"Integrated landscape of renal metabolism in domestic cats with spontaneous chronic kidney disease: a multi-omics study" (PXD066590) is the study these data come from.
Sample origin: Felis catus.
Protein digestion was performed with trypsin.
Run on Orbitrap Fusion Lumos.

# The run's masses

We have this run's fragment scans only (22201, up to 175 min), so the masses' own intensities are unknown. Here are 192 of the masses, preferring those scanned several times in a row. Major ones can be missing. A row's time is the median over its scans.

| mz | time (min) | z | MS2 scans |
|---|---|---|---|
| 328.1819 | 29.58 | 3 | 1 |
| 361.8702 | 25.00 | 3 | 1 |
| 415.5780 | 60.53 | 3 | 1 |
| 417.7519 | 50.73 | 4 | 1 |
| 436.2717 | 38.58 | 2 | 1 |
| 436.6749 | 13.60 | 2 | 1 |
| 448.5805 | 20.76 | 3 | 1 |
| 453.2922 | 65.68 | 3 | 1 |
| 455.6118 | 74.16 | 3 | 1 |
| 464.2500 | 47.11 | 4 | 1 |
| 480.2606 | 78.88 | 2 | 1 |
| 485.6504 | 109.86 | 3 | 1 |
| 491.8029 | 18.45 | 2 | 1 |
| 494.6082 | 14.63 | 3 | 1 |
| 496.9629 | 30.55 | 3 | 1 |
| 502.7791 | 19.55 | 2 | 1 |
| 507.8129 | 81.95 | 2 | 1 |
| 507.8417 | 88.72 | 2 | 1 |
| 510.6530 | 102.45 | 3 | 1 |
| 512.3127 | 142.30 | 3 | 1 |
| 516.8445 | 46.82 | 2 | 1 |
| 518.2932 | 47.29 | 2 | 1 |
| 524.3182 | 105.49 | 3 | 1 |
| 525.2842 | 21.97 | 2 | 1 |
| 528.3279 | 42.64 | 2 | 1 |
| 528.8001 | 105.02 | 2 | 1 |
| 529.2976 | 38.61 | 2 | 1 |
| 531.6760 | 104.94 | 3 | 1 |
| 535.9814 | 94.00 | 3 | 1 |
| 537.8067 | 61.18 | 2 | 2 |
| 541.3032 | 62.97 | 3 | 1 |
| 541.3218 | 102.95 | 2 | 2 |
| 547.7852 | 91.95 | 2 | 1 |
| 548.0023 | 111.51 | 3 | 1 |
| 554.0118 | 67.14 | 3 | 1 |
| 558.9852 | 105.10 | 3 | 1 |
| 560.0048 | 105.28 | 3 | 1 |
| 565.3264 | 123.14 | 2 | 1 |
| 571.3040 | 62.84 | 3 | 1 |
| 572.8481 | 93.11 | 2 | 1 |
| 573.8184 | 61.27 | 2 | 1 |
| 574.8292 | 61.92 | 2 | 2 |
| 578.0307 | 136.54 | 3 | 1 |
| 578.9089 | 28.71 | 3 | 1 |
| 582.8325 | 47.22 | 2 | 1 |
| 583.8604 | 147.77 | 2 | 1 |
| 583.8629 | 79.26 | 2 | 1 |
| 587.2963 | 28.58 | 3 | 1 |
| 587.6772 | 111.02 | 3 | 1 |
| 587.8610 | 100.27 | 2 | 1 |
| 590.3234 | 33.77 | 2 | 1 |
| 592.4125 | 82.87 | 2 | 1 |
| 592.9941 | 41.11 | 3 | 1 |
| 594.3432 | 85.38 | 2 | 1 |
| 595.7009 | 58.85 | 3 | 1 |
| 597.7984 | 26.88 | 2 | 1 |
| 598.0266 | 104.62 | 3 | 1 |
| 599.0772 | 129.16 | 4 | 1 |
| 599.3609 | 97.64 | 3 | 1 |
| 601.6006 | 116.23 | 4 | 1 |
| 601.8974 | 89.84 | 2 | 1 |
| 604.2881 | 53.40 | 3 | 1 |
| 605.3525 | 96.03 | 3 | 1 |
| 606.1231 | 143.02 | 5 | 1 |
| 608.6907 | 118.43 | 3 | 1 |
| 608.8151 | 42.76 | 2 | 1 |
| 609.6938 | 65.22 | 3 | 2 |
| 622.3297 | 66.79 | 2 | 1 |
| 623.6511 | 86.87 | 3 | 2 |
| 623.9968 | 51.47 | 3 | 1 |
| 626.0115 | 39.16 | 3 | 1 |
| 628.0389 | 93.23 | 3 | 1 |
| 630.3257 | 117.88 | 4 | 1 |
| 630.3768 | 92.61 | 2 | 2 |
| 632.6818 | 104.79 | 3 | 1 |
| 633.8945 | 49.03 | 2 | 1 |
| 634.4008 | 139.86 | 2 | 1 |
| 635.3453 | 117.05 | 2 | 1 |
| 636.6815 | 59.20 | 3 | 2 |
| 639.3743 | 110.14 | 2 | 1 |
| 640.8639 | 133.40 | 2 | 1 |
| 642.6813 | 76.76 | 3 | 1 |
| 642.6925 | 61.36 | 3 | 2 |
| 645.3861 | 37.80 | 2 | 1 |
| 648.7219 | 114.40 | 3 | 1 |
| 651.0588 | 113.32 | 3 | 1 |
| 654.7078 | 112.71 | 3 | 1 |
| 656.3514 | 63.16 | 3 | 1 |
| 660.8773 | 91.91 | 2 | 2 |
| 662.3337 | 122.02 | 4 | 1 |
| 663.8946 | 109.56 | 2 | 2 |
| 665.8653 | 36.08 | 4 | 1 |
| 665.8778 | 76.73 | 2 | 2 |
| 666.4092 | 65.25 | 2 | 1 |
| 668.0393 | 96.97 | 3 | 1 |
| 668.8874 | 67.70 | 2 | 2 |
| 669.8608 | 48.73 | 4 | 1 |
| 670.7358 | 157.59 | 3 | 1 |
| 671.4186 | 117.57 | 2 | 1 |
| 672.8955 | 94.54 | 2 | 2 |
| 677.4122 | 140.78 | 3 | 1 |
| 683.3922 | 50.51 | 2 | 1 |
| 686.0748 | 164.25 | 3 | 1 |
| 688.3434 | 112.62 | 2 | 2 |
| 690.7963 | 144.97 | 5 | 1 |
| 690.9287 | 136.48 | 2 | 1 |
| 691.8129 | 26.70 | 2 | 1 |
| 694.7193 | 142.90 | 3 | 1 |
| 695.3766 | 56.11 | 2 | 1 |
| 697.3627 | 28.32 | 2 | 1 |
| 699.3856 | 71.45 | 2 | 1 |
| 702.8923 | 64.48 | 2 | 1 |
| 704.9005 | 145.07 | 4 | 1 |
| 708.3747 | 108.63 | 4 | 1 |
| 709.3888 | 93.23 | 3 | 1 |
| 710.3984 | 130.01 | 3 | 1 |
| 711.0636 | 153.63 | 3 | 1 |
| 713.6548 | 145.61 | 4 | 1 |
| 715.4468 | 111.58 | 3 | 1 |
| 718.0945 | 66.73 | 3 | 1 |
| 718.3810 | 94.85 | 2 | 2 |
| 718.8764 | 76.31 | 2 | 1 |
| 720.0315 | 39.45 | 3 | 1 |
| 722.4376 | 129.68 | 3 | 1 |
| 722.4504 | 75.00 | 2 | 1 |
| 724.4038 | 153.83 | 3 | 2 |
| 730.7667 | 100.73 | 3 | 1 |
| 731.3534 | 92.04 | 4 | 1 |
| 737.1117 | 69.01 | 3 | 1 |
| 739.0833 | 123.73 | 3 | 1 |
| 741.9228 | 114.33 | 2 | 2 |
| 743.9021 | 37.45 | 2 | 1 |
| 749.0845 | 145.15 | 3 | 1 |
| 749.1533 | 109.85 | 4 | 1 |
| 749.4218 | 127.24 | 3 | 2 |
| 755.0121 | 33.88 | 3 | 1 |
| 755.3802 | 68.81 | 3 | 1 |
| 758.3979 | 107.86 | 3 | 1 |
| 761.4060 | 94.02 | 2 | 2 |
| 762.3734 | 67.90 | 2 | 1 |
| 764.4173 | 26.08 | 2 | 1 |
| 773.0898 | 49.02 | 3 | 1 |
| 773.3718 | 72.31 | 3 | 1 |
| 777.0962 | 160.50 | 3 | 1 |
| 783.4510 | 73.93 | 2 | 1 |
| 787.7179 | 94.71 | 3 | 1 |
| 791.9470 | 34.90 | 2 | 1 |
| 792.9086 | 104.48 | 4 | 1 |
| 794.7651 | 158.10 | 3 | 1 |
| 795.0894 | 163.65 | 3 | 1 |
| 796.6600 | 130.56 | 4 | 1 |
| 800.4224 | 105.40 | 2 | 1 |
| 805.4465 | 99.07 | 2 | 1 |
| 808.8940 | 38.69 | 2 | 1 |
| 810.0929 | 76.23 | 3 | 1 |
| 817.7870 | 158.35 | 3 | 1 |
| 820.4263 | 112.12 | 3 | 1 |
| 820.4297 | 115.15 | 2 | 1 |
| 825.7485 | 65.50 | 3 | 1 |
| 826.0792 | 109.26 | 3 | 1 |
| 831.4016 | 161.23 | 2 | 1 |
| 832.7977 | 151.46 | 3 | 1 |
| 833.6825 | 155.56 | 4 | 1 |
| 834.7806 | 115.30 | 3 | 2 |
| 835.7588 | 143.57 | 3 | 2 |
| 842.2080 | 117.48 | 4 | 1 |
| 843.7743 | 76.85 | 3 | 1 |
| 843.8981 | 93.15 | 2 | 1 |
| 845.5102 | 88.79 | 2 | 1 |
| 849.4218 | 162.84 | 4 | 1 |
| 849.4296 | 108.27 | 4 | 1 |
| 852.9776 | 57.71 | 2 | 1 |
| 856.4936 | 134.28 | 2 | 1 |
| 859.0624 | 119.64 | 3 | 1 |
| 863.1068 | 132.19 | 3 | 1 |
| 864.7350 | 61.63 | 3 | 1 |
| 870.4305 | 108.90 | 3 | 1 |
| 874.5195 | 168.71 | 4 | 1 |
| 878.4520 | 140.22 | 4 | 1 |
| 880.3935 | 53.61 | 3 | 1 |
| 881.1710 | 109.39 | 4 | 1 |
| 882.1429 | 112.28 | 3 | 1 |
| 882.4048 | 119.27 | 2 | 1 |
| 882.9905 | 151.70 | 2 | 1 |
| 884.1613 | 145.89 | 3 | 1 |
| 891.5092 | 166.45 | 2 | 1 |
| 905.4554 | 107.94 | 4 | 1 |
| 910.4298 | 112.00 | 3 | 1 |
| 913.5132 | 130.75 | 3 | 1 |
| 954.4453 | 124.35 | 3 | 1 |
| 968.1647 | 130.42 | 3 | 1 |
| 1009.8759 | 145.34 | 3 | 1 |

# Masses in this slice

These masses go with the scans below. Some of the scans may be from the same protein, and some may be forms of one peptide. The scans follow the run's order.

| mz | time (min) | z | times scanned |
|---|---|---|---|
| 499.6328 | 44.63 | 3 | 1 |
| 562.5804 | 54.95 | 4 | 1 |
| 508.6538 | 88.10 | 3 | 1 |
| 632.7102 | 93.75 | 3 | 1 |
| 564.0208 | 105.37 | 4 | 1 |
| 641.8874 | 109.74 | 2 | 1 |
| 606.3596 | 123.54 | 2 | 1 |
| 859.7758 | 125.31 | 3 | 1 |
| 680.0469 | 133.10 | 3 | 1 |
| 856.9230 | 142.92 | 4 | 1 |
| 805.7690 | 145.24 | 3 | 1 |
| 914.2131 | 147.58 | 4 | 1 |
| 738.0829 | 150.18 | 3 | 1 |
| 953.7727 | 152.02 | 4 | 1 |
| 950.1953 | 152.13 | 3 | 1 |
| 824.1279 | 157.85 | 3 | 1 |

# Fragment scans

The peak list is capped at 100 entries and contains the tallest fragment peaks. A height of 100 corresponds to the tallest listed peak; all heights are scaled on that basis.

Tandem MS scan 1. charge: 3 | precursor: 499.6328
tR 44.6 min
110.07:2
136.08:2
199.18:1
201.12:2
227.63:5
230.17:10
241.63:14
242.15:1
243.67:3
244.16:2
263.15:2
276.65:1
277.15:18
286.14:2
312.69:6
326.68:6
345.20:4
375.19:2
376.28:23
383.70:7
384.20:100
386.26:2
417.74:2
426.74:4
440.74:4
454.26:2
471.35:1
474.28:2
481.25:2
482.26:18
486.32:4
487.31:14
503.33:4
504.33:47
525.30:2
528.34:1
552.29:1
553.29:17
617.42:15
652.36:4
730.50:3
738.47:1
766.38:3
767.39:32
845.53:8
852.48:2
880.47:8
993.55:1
Interpretation: [+229.1629]-DHAVDLIQK[+229.1629]
Est. probability: 0.99
Source protein: C4a anaphylatoxin (A0ABI7YU38)
Peak identities:
376.28 → y1
504.33 → y2
617.42 → y3
730.50 → y4
845.53 → y5
345.20 → b1
482.26 → b2
241.63 → b2++
553.29 → b3
277.15 → b3++
652.36 → b4
326.68 → b4++
767.39 → b5
384.20 → b5++
880.47 → b6
440.74 → b6++
993.55 → b7
486.32 → y2-H2O
487.31 → y2-NH3
244.16 → y2-NH3++
375.19 → b5-H2O++
454.26 → a2
525.30 → a3
852.48 → a6
242.15 → int(IQ)
286.14 → int(AVD)
110.07 → imm. H
230.17 → tag ion

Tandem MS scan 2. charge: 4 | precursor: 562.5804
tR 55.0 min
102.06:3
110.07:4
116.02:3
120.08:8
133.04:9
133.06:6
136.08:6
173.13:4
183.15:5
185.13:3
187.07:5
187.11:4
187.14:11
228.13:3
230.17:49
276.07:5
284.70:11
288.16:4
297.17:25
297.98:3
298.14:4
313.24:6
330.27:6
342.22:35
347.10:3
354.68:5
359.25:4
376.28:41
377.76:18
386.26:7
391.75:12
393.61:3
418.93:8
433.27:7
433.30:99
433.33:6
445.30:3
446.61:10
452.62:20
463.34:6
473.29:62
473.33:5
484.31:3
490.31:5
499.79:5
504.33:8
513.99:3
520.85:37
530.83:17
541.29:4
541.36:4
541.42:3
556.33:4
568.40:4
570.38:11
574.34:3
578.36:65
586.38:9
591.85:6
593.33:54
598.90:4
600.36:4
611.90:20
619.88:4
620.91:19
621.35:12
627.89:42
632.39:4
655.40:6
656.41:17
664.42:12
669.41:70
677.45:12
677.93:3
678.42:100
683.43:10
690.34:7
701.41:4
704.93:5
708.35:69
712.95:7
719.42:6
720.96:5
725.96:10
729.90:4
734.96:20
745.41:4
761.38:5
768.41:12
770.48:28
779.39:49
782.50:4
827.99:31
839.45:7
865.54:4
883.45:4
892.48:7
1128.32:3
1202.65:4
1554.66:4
Interpretation: DK[+229.1629]PLK[+229.1629]DVTIADC[+57.0215]GK[+229.1629]
Est. probability: 0.95
Source protein: Peptidyl-prolyl cis-trans isomerase (PPIB, G3XEW6)
Peak identities:
376.28 → y1
433.30 → y2
593.33 → y3
297.17 → y3++
708.35 → y4
354.68 → y4++
779.39 → y5
892.48 → y6
473.29 → b2
683.43 → b4
342.22 → b4++
520.85 → b5++
578.36 → b6++
627.89 → b7++
418.93 → b7+++
678.42 → b8++
452.62 → b8+++
734.96 → b9++
490.31 → b9+++
770.48 → b10++
513.99 → b10+++
827.99 → b11++
359.25 → y1-NH3
690.34 → y4-H2O
761.38 → y5-H2O
669.41 → b8-H2O++
725.96 → b9-H2O++
445.30 → a2
185.13 → int(IA)
187.07 → int(AD)
276.07 → int(DC[+57.0215])
347.10 → int(ADC[+57.0215])
568.40 → int(K[+229.1629]PL)
586.38 → int(LK[+229.1629]D)
133.04 → imm. C(cam)
230.17 → tag ion

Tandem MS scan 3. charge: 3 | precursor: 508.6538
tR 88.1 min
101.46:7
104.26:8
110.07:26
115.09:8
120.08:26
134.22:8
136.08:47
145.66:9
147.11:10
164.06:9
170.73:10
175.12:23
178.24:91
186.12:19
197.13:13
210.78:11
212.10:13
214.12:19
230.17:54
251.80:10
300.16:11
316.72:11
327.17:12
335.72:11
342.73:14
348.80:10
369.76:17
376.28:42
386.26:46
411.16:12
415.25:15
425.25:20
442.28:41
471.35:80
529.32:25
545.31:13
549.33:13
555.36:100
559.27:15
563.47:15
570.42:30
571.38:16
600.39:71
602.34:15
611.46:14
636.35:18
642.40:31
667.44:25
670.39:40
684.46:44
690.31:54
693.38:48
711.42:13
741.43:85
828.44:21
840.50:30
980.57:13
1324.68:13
Interpretation: LK[+229.1629]VNVADLPGLR
Est. probability: 0.99
Source protein: C4a anaphylatoxin (A0ABI7YU38)
Peak identities:
175.12 → y1
442.28 → y4
555.36 → y5
670.39 → y6
741.43 → y7
840.50 → y8
471.35 → b2
570.42 → b3
684.46 → b4
342.73 → b4++
425.25 → y4-NH3
667.44 → b4-NH3
300.16 → int(ADL)
571.38 → int(K[+229.1629]VN)
230.17 → tag ion

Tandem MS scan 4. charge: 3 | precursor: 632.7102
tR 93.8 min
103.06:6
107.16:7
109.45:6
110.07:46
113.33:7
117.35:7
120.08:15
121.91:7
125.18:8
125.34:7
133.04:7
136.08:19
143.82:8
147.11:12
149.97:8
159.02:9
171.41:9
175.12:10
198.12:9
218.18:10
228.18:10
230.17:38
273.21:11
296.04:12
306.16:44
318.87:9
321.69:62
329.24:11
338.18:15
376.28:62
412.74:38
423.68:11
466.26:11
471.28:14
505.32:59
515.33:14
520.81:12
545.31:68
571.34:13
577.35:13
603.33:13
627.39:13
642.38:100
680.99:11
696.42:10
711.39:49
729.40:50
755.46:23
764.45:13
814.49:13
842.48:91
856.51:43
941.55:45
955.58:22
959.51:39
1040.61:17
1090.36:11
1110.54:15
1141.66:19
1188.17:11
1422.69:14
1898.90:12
Interpretation: [+229.1629]-VTDPSLVVTLHEK[+229.1629]
Est. probability: 0.99
Source protein: Platelet-derived growth factor receptor beta (PDGFRB, A0ABI7YSN9)
Peak identities:
376.28 → y1
505.32 → y2
321.69 → y3++
755.46 → y4
856.51 → y5
955.58 → y6
329.24 → b1
545.31 → b3
729.40 → b5
842.48 → b6
941.55 → b7
1040.61 → b8
1141.66 → b9
711.39 → b5-H2O
814.49 → a6
110.07 → imm. H
230.17 → tag ion

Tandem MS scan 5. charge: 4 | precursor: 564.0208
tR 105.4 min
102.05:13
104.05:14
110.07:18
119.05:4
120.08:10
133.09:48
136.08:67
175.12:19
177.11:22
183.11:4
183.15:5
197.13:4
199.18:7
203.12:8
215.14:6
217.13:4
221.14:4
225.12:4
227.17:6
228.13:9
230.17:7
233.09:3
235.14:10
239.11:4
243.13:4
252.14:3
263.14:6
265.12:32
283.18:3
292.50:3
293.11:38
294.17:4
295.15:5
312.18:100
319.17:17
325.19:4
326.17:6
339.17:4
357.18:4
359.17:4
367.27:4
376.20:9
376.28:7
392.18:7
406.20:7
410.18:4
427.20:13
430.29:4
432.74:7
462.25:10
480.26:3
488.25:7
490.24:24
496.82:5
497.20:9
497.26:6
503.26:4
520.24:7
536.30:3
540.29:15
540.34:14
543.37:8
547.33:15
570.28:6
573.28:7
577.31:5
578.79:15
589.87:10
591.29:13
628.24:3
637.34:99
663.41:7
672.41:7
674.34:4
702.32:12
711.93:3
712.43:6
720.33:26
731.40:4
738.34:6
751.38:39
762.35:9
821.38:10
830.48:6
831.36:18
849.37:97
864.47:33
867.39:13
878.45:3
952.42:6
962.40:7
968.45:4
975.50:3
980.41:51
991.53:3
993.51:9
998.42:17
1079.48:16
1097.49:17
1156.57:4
Interpretation: EGAIHTEEMVYELNPLDHR
Est. probability: 0.99
Source protein: C4a anaphylatoxin (A0ABI7YU38)
Peak identities:
175.12 → y1
312.18 → y2
427.20 → y3
540.29 → y4
637.34 → y5
319.17 → y5++
751.38 → y6
376.20 → y6++
864.47 → y7
432.74 → y7++
993.51 → y8
497.26 → y8++
1156.57 → y9
578.79 → y9++
738.34 → b7
867.39 → b8
998.42 → b9
1097.49 → b10
294.17 → y2-H2O
295.15 → y2-NH3
410.18 → y3-NH3
975.50 → y8-H2O
488.25 → y8-H2O++
570.28 → y9-NH3++
490.24 → b5-H2O
591.29 → b6-H2O
720.33 → b7-H2O
849.37 → b8-H2O
980.41 → b9-H2O
1079.48 → b10-H2O
102.05 → a1
215.14 → int(EL-CO)
225.12 → int(EL-H2O)
228.13 → int(LN)
235.14 → int(VY-CO)
239.11 → int(HT)
243.13 → int(EL)
263.14 → int(VY)
265.12 → int(YE-CO)
293.11 → int(YE)
325.19 → int(LNP)
326.17 → int(PLD)
339.17 → int(ELN-H2O)
357.18 → int(ELN)
392.18 → int(VYE)
406.20 → int(YEL)
497.20 → int(HTEE)
520.24 → int(YELN)
104.05 → imm. M
110.07 → imm. H
136.08 → imm. Y

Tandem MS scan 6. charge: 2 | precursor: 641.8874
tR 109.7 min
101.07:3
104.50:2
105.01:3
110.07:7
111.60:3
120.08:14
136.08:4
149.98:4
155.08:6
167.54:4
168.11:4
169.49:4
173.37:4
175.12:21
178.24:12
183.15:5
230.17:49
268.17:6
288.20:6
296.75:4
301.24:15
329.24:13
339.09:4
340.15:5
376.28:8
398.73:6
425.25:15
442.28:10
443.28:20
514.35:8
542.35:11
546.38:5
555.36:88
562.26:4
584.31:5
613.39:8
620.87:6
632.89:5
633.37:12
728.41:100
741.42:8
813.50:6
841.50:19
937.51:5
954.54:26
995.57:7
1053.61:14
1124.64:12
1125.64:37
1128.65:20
Against scan 3, the neutral mass is about 241.18 Da lighter. The peaks in common include scan 3's y1, y4, y5 and y7. Moved by the same mass: that scan's b3 to 329.24 (b1 here), b4 to 443.28 (b2 here).
Interpretation: [+229.1629]-VNVADLPGLR
Est. probability: 0.99
Source protein: C4a anaphylatoxin (A0ABI7YU38)
Peak identities:
175.12 → y1
288.20 → y2
442.28 → y4
555.36 → y5
741.42 → y7
954.54 → y9
329.24 → b1
443.28 → b2
542.35 → b3
613.39 → b4
728.41 → b5
841.50 → b6
995.57 → b8
425.25 → y4-NH3
937.51 → y9-NH3
301.24 → a1
514.35 → a3
813.50 → a6
633.37 → parent-NH3++
155.08 → int(PG)
268.17 → int(LPG)
230.17 → tag ion

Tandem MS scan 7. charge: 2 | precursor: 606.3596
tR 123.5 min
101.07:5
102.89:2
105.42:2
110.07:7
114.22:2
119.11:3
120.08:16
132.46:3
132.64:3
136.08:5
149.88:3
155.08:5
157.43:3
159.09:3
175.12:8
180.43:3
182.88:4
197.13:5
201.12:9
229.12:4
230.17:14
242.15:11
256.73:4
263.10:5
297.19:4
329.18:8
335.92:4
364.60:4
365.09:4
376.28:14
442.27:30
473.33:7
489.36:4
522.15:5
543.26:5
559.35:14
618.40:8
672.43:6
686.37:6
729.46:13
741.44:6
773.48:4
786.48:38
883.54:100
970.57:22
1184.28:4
Interpretation: GALSPGGLASLLR
Est. probability: 0.99
Source protein: C4a anaphylatoxin (A0ABI7YU38)
Peak identities:
175.12 → y1
559.35 → y5
729.46 → y7
786.48 → y8
883.54 → y9
442.27 → y9++
970.57 → y10
242.15 → b3
329.18 → b4
101.07 → a2
155.08 → int(PG)
201.12 → int(LS)

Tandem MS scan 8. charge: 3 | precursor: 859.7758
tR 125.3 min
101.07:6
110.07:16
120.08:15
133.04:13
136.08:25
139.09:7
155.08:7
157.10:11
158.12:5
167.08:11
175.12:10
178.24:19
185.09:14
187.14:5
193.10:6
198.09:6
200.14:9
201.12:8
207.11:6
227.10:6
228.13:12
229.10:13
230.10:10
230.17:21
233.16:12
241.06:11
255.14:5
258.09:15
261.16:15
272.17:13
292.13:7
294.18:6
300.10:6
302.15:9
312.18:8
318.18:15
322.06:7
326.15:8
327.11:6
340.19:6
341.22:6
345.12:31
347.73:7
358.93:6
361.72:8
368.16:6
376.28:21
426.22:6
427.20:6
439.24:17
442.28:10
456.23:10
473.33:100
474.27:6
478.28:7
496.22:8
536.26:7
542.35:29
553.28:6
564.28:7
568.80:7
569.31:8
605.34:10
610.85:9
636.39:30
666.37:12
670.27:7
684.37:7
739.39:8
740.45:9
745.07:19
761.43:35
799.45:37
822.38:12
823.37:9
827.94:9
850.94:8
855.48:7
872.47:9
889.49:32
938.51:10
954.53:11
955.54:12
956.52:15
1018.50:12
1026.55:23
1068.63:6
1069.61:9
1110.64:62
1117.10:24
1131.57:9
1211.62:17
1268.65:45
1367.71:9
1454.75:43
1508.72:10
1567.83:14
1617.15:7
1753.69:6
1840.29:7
Interpretation: C[+57.0215]PSPPMINLISVGGQHQGVYGLPR
Est. probability: 0.99
Source protein: Palmitoyl-protein thioesterase 1 (PPT1, A0ABI8AIZ6)
Peak identities:
175.12 → y1
272.17 → y2
442.28 → y4
605.34 → y5
761.43 → y7
889.49 → y8
1026.55 → y9
1211.62 → y11
1268.65 → y12
1367.71 → y13
684.37 → y13++
1454.75 → y14
1567.83 → y15
954.53 → y18++
1117.10 → y21++
745.07 → y21+++
258.09 → b2
345.12 → b3
670.27 → b6
255.14 → y2-NH3
872.47 → y8-NH3
327.11 → b3-H2O
133.04 → a1
230.10 → a2
326.15 → int(PPM)
341.22 → int(INL)
439.24 → int(PPMI)
456.23 → int(PMIN)
553.28 → int(PPMIN)
569.31 → int(PMINL)
666.37 → int(PPMINL)
101.07 → imm. Q
110.07 → imm. H
136.08 → imm. Y

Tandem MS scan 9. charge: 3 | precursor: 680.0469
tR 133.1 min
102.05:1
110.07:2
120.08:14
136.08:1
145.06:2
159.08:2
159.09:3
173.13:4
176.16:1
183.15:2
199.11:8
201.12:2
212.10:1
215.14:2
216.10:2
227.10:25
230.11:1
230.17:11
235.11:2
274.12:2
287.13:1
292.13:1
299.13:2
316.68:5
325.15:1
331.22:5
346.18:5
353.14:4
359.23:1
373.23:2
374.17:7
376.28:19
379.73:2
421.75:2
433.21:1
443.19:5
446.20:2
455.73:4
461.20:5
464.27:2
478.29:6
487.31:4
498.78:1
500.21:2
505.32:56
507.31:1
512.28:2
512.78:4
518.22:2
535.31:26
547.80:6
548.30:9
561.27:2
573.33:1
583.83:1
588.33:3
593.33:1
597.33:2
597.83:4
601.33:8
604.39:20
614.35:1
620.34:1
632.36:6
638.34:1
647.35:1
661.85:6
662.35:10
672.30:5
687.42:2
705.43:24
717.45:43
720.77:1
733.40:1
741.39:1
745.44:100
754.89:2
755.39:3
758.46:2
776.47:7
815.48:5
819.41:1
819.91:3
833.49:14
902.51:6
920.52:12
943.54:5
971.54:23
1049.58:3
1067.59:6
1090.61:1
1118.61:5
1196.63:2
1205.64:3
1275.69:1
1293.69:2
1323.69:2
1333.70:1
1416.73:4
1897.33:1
Interpretation: [+229.1629]-TFGPIPEFSGATVEK[+229.1629]
Est. probability: 0.99
Source protein: L-gulonate 3-dehydrogenase (CRYL1, A0ABI7YSW0)
Peak identities:
376.28 → y1
505.32 → y2
604.39 → y3
705.43 → y4
776.47 → y5
833.49 → y6
920.52 → y7
1067.59 → y8
1196.63 → y9
1293.69 → y10
647.35 → y10++
331.22 → b1
478.29 → b2
535.31 → b3
632.36 → b4
745.44 → b5
971.54 → b7
1118.61 → b8
1205.64 → b9
1333.70 → b11
487.31 → y2-H2O
687.42 → y4-H2O
758.46 → y5-H2O
379.73 → y5-H2O++
815.48 → y6-H2O
902.51 → y7-H2O
1049.58 → y8-H2O
638.34 → y10-H2O++
614.35 → b4-H2O
1416.73 → b12-H2O
507.31 → a3
717.45 → a5
943.54 → a7
1090.61 → a8
145.06 → int(SG)
173.13 → int(TV-CO)
199.11 → int(PE-CO)
201.12 → int(TV)
212.10 → int(GAT-H2O)
216.10 → int(SGA)
227.10 → int(PE)
230.11 → int(GAT)
235.11 → int(FS)
274.12 → int(FSG-H2O)
292.13 → int(FSG)
374.17 → int(PEF)
461.20 → int(PEFS)
518.22 → int(PEFSG)
102.05 → imm. E
120.08 → imm. F
230.17 → tag ion

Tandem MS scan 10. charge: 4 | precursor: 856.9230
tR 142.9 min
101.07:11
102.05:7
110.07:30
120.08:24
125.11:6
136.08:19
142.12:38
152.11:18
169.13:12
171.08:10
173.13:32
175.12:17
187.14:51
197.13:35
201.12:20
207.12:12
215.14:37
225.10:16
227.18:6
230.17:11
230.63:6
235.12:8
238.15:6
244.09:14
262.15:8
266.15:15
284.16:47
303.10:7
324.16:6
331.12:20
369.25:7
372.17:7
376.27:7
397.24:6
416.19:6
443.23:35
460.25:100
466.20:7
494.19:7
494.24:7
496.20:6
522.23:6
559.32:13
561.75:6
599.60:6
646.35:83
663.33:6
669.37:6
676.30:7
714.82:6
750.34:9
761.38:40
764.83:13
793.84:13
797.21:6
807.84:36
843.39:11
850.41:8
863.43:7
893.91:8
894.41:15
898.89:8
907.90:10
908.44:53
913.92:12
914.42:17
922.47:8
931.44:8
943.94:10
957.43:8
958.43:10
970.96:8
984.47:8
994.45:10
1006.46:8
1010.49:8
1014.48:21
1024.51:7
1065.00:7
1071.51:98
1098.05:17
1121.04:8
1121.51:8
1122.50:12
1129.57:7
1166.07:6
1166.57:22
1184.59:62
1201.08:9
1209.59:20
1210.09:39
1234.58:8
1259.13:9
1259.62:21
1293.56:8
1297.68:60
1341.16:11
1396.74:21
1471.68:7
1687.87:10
Interpretation: LTSLSDQYVSHFETEGPHVLLYFDSVPTSR
Est. probability: 0.99
Source protein: C4a anaphylatoxin (A0ABI7YU38)
Peak identities:
175.12 → y1
262.15 → y2
460.25 → y4
230.63 → y4++
559.32 → y5
646.35 → y6
761.38 → y7
1071.51 → y9
1184.59 → y10
1297.68 → y11
1396.74 → y12
1687.87 → y15
1166.07 → y20++
1209.59 → y21++
215.14 → b2
908.44 → b8
1121.04 → b20++
1259.13 → b22++
443.23 → y4-NH3
1166.57 → y10-H2O
1201.08 → y21-NH3++
197.13 → b2-H2O
284.16 → b3-H2O
397.24 → b4-H2O
1006.46 → b18-NH3++
187.14 → a2
173.13 → int(SL-CO)
201.12 → int(SL)
207.12 → int(PH-CO)
225.10 → int(SH)
227.18 → int(LL)
235.12 → int(PH)
244.09 → int(DQ)
324.16 → int(VSH)
331.12 → int(SDQ)
372.17 → int(SHF)
494.19 → int(SDQY)
101.07 → imm. Q
102.05 → imm. E
110.07 → imm. H
120.08 → imm. F
136.08 → imm. Y
1210.09 → y21++ isotope
1259.62 → b22++ isotope

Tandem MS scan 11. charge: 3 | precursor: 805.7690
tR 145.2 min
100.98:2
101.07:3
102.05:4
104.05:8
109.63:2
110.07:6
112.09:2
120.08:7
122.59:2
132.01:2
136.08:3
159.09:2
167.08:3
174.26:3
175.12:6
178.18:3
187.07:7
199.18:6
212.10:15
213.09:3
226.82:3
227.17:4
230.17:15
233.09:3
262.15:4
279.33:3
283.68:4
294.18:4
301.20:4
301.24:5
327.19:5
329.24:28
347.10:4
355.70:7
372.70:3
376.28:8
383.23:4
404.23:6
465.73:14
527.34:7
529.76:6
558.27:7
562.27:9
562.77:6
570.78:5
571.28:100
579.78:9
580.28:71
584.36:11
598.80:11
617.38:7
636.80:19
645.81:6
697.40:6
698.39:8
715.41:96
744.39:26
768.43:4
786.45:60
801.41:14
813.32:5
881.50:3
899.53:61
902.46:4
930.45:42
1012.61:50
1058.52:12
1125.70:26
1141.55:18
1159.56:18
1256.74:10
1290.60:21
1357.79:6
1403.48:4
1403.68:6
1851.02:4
Interpretation: [+229.1629]-VPTGC[+57.0215]GEQTMILLAPTLAASR
Est. probability: 0.99
Source protein: C4a anaphylatoxin (A0ABI7YU38)
Peak identities:
175.12 → y1
262.15 → y2
404.23 → y4
715.41 → y7
786.45 → y8
899.53 → y9
1012.61 → y10
1125.70 → y11
1256.74 → y12
1357.79 → y13
329.24 → b1
527.34 → b3
584.36 → b4
744.39 → b5
801.41 → b6
930.45 → b7
1058.52 → b8
1159.56 → b9
1290.60 → b10
1403.68 → b11
697.40 → y7-H2O
698.39 → y7-NH3
768.43 → y8-H2O
1141.55 → b9-H2O
301.24 → a1
902.46 → a7
187.07 → int(GE)
199.18 → int(IL-CO)
227.17 → int(IL)
233.09 → int(TM)
347.10 → int(C[+57.0215]GE)
383.23 → int(LAPT)
101.07 → imm. Q
102.05 → imm. E
104.05 → imm. M
112.09 → imm. R-NH3
230.17 → tag ion

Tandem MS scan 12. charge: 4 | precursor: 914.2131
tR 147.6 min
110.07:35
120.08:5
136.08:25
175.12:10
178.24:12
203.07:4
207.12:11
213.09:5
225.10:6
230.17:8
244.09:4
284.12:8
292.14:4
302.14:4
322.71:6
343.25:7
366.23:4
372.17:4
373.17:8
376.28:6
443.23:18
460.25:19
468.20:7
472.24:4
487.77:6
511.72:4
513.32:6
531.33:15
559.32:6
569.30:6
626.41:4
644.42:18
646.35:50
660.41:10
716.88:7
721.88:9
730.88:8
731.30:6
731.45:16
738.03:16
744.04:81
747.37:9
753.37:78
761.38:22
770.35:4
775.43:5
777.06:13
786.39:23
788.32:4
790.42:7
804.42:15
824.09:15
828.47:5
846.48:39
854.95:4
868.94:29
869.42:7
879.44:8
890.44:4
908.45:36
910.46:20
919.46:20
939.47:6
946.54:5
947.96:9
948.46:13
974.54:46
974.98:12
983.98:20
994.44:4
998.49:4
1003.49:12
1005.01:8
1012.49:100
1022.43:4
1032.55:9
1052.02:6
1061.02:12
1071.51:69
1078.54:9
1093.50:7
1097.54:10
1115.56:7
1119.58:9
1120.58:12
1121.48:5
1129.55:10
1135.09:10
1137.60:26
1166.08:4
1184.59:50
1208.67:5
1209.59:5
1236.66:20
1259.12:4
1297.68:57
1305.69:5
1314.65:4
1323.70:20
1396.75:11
Against scan 10, this peptide measures about 229.16 Da heavier. Shared peaks include scan 10's y6, y7, y9, y10, y11, y12, y20++ and y21++. Moved by the same mass: that scan's b8 to 1137.60.
Interpretation: [+229.1629]-LTSLSDQYVSHFETEGPHVLLYFDSVPTSR
Est. probability: 0.99
Source protein: C4a anaphylatoxin (A0ABI7YU38)
Peak identities:
175.12 → y1
460.25 → y4
559.32 → y5
646.35 → y6
761.38 → y7
908.45 → y8
1071.51 → y9
1184.59 → y10
1297.68 → y11
1396.75 → y12
1097.54 → y19++
1166.08 → y20++
1209.59 → y21++
1259.12 → y22++
343.25 → b1
531.33 → b3
644.42 → b4
731.45 → b5
846.48 → b6
974.54 → b7
1137.60 → b8
1236.66 → b9
1323.70 → b10
730.88 → b11++
804.42 → b12++
868.94 → b13++
919.46 → b14++
983.98 → b15++
1012.49 → b16++
1061.02 → b17++
1129.55 → b18++
753.37 → b18+++
786.39 → b19+++
824.09 → b20+++
443.23 → y4-NH3
890.44 → y8-H2O
513.32 → b3-H2O
626.41 → b4-H2O
828.47 → b6-H2O
1119.58 → b8-H2O
1120.58 → b8-NH3
1305.69 → b10-H2O
721.88 → b11-H2O++
910.46 → b14-H2O++
974.98 → b15-H2O++
1052.02 → b17-H2O++
946.54 → a7
1208.67 → a9
203.07 → int(SD)
225.10 → int(SH)
244.09 → int(DQ)
284.12 → int(EGP)
292.14 → int(GPH)
302.14 → int(DSV)
372.17 → int(SHF)
110.07 → imm. H
120.08 → imm. F
136.08 → imm. Y
230.17 → tag ion

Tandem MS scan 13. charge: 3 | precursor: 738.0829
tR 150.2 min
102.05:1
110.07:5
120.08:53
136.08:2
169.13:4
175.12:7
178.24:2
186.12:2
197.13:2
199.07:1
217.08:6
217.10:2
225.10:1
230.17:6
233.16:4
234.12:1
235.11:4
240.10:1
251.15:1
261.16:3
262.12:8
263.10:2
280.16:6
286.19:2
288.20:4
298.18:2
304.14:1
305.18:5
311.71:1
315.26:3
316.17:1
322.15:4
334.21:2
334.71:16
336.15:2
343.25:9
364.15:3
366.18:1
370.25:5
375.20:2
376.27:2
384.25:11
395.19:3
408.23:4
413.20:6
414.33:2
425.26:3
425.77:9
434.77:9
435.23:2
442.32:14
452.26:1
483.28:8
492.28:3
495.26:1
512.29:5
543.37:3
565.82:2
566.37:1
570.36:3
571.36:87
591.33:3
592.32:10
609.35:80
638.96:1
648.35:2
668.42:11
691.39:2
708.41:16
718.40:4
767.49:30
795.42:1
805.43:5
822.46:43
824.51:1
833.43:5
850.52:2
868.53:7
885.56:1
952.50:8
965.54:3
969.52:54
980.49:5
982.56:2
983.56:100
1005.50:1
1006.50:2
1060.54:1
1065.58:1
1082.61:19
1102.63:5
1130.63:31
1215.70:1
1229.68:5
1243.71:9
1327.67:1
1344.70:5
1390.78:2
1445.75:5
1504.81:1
Interpretation: [+229.1629]-LVEPVTDFLFNVPSHIR
Est. probability: 0.99
Source protein: Platelet-derived growth factor receptor beta (PDGFRB, A0ABI7YSN9)
Peak identities:
175.12 → y1
288.20 → y2
425.26 → y3
512.29 → y4
609.35 → y5
305.18 → y5++
708.41 → y6
822.46 → y7
969.52 → y8
1082.61 → y9
1229.68 → y10
1344.70 → y11
1445.75 → y12
343.25 → b1
442.32 → b2
571.36 → b3
668.42 → b4
767.49 → b5
868.53 → b6
983.56 → b7
1130.63 → b8
1243.71 → b9
1390.78 → b10
1504.81 → b11
408.23 → y3-NH3
495.26 → y4-NH3
591.33 → y5-H2O
592.32 → y5-NH3
691.39 → y6-NH3
805.43 → y7-NH3
952.50 → y8-NH3
1065.58 → y9-NH3
1327.67 → y11-NH3
850.52 → b6-H2O
965.54 → b7-H2O
315.26 → a1
414.33 → a2
543.37 → a3
1102.63 → a8
169.13 → int(PV-CO)
197.13 → int(PV)
199.07 → int(TD-H2O)
217.08 → int(TD)
225.10 → int(SH)
233.16 → int(FL-CO)
234.12 → int(FN-CO)
235.11 → int(DF-CO)
251.15 → int(HI)
261.16 → int(FL)
262.12 → int(FN)
263.10 → int(DF)
280.16 → int(PVT-H2O)
298.18 → int(PVT)
304.14 → int(PSH-H2O)
322.15 → int(PSH)
364.15 → int(TDF)
375.20 → int(LFN)
413.20 → int(PVTD)
435.23 → int(PSHI)
102.05 → imm. E
110.07 → imm. H
120.08 → imm. F
230.17 → tag ion

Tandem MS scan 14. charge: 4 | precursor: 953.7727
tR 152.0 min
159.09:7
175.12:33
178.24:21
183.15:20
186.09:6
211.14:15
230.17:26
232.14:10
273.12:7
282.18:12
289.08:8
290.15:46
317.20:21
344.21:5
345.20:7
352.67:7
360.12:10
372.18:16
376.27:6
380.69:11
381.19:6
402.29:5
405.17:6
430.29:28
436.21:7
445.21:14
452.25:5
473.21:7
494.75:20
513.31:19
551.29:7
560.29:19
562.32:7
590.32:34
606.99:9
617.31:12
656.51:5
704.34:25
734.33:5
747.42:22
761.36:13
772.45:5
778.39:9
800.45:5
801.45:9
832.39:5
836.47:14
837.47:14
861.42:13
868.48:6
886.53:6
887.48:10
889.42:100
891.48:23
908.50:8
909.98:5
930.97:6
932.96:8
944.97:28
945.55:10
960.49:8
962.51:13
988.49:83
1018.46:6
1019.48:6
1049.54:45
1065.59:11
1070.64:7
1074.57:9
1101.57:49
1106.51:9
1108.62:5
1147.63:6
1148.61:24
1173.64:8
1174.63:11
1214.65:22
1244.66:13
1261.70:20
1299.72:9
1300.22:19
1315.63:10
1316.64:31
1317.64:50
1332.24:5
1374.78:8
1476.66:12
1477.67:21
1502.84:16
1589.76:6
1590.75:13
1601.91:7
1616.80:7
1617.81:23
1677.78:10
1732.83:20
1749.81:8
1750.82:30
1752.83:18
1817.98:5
Interpretation: [+229.1629]-NTDGSGQVIIPIATSPTISEVQLLVSAGSPHPAIGR
Est. probability: 0.99
Source protein: C4a anaphylatoxin (A0ABI7YU38)
Peak identities:
175.12 → y1
232.14 → y2
513.31 → y5
747.42 → y7
891.48 → y9
962.51 → y10
1049.54 → y11
1148.61 → y12
1261.70 → y13
1374.78 → y14
1502.84 → y15
1601.91 → y16
801.45 → y16++
1817.98 → y18
1299.72 → y26++
344.21 → b1
560.29 → b3
617.31 → b4
704.34 → b5
761.36 → b6
889.42 → b7
988.49 → b8
1101.57 → b9
1214.65 → b10
1244.66 → y13-NH3
861.42 → a7
960.49 → a8
273.12 → int(SGQ)
282.18 → int(PIA)
230.17 → tag ion
1300.22 → y26++ isotope

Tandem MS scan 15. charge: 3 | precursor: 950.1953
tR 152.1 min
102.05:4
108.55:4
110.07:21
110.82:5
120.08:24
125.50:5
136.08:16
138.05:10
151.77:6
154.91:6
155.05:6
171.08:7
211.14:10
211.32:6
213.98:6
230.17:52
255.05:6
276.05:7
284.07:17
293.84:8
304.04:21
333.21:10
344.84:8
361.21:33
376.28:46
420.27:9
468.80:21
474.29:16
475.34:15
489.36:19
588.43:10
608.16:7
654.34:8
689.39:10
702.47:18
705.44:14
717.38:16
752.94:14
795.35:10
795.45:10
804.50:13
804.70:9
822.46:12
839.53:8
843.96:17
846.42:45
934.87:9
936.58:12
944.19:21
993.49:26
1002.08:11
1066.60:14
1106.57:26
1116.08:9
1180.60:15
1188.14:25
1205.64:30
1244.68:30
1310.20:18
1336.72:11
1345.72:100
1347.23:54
Interpretation: [+229.1629]-MLGGEEFLVPLRDNMLVSELK[+229.1629]
Est. probability: 0.99
Source protein: Ubiquitin-like protein ISG15 (ISG15, B3IX46)
Peak identities:
376.28 → y1
489.36 → y2
705.44 → y4
804.50 → y5
822.46 → y12++
1002.08 → y15++
1066.60 → y16++
1188.14 → y19++
1244.68 → y20++
361.21 → b1
474.29 → b2
717.38 → b5
846.42 → b6
993.49 → b7
1106.57 → b8
1205.64 → b9
843.96 → b13++
1180.60 → b19++
333.21 → a1
689.39 → a5
944.19 → parent-H2O+++
211.14 → int(PL)
102.05 → imm. E
120.08 → imm. F
230.17 → tag ion

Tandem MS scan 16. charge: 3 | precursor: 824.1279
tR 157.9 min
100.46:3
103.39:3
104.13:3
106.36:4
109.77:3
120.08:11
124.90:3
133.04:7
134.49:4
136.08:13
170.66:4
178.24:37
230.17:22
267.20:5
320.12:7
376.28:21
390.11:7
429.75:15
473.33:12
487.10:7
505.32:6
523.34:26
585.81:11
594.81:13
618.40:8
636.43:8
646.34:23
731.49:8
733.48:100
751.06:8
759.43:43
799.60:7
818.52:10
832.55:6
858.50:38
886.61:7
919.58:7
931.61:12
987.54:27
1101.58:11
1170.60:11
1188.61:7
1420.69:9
Interpretation: [+229.1629]-MVADLVENSYSISVPIFK[+229.1629]
Est. probability: 0.99
Source protein: Vigilin (HDLBP, A0ABI7XHM9)
Peak identities:
376.28 → y1
523.34 → y2
636.43 → y3
733.48 → y4
832.55 → y5
919.58 → y6
646.34 → b4
759.43 → b5
858.50 → b6
987.54 → b7
1101.58 → b8
1188.61 → b9
1170.60 → b9-H2O
1420.69 → b11-H2O
120.08 → imm. F
136.08 → imm. Y
230.17 → tag ion

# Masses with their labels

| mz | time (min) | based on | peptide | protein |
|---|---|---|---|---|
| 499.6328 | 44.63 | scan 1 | [+229.1629]-DHAVDLIQK[+229.1629] | C4a anaphylatoxin (A0ABI7YU38) |
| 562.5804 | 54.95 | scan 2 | DK[+229.1629]PLK[+229.1629]DVTIADC[+57.0215]GK[+229.1629] | PPIB |
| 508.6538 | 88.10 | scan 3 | LK[+229.1629]VNVADLPGLR | C4a anaphylatoxin (A0ABI7YU38) |
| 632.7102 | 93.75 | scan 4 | [+229.1629]-VTDPSLVVTLHEK[+229.1629] | PDGFRB |
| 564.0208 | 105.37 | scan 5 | EGAIHTEEMVYELNPLDHR | C4a anaphylatoxin (A0ABI7YU38) |
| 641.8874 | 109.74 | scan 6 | [+229.1629]-VNVADLPGLR | C4a anaphylatoxin (A0ABI7YU38) |
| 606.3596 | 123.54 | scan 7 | GALSPGGLASLLR | C4a anaphylatoxin (A0ABI7YU38) |
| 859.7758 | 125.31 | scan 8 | C[+57.0215]PSPPMINLISVGGQHQGVYGLPR | PPT1 |
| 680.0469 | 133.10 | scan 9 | [+229.1629]-TFGPIPEFSGATVEK[+229.1629] | CRYL1 |
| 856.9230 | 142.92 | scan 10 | LTSLSDQYVSHFETEGPHVLLYFDSVPTSR | C4a anaphylatoxin (A0ABI7YU38) |
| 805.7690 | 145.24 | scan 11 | [+229.1629]-VPTGC[+57.0215]GEQTMILLAPTLAASR | C4a anaphylatoxin (A0ABI7YU38) |
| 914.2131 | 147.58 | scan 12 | [+229.1629]-LTSLSDQYVSHFETEGPHVLLYFDSVPTSR | C4a anaphylatoxin (A0ABI7YU38) |
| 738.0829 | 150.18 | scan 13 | [+229.1629]-LVEPVTDFLFNVPSHIR | PDGFRB |
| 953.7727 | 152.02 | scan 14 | [+229.1629]-NTDGSGQVIIPIATSPTISEVQLLVSAGSPHPAIGR | C4a anaphylatoxin (A0ABI7YU38) |
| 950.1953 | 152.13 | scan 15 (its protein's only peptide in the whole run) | [+229.1629]-MLGGEEFLVPLRDNMLVSELK[+229.1629] | ISG15 (rests on one peptide) |
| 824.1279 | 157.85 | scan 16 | [+229.1629]-MVADLVENSYSISVPIFK[+229.1629] | HDLBP |

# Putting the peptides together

- Scans 1, 3, 5, 6, 7, 10, 11, 12 and 14: 8 peptides of C4a anaphylatoxin (A0ABI7YU38). These scans cover residues 431-442, 528-563, 1040-1058, 1097-1130, 1147-1155 and 1608-1637 of its 1848 residues.
- Scans 4 and 13: 2 peptides of Platelet-derived growth factor receptor beta (PDGFRB, A0ABI7YSN9). These scans cover residues 184-196 and 290-306 of its 1135 residues.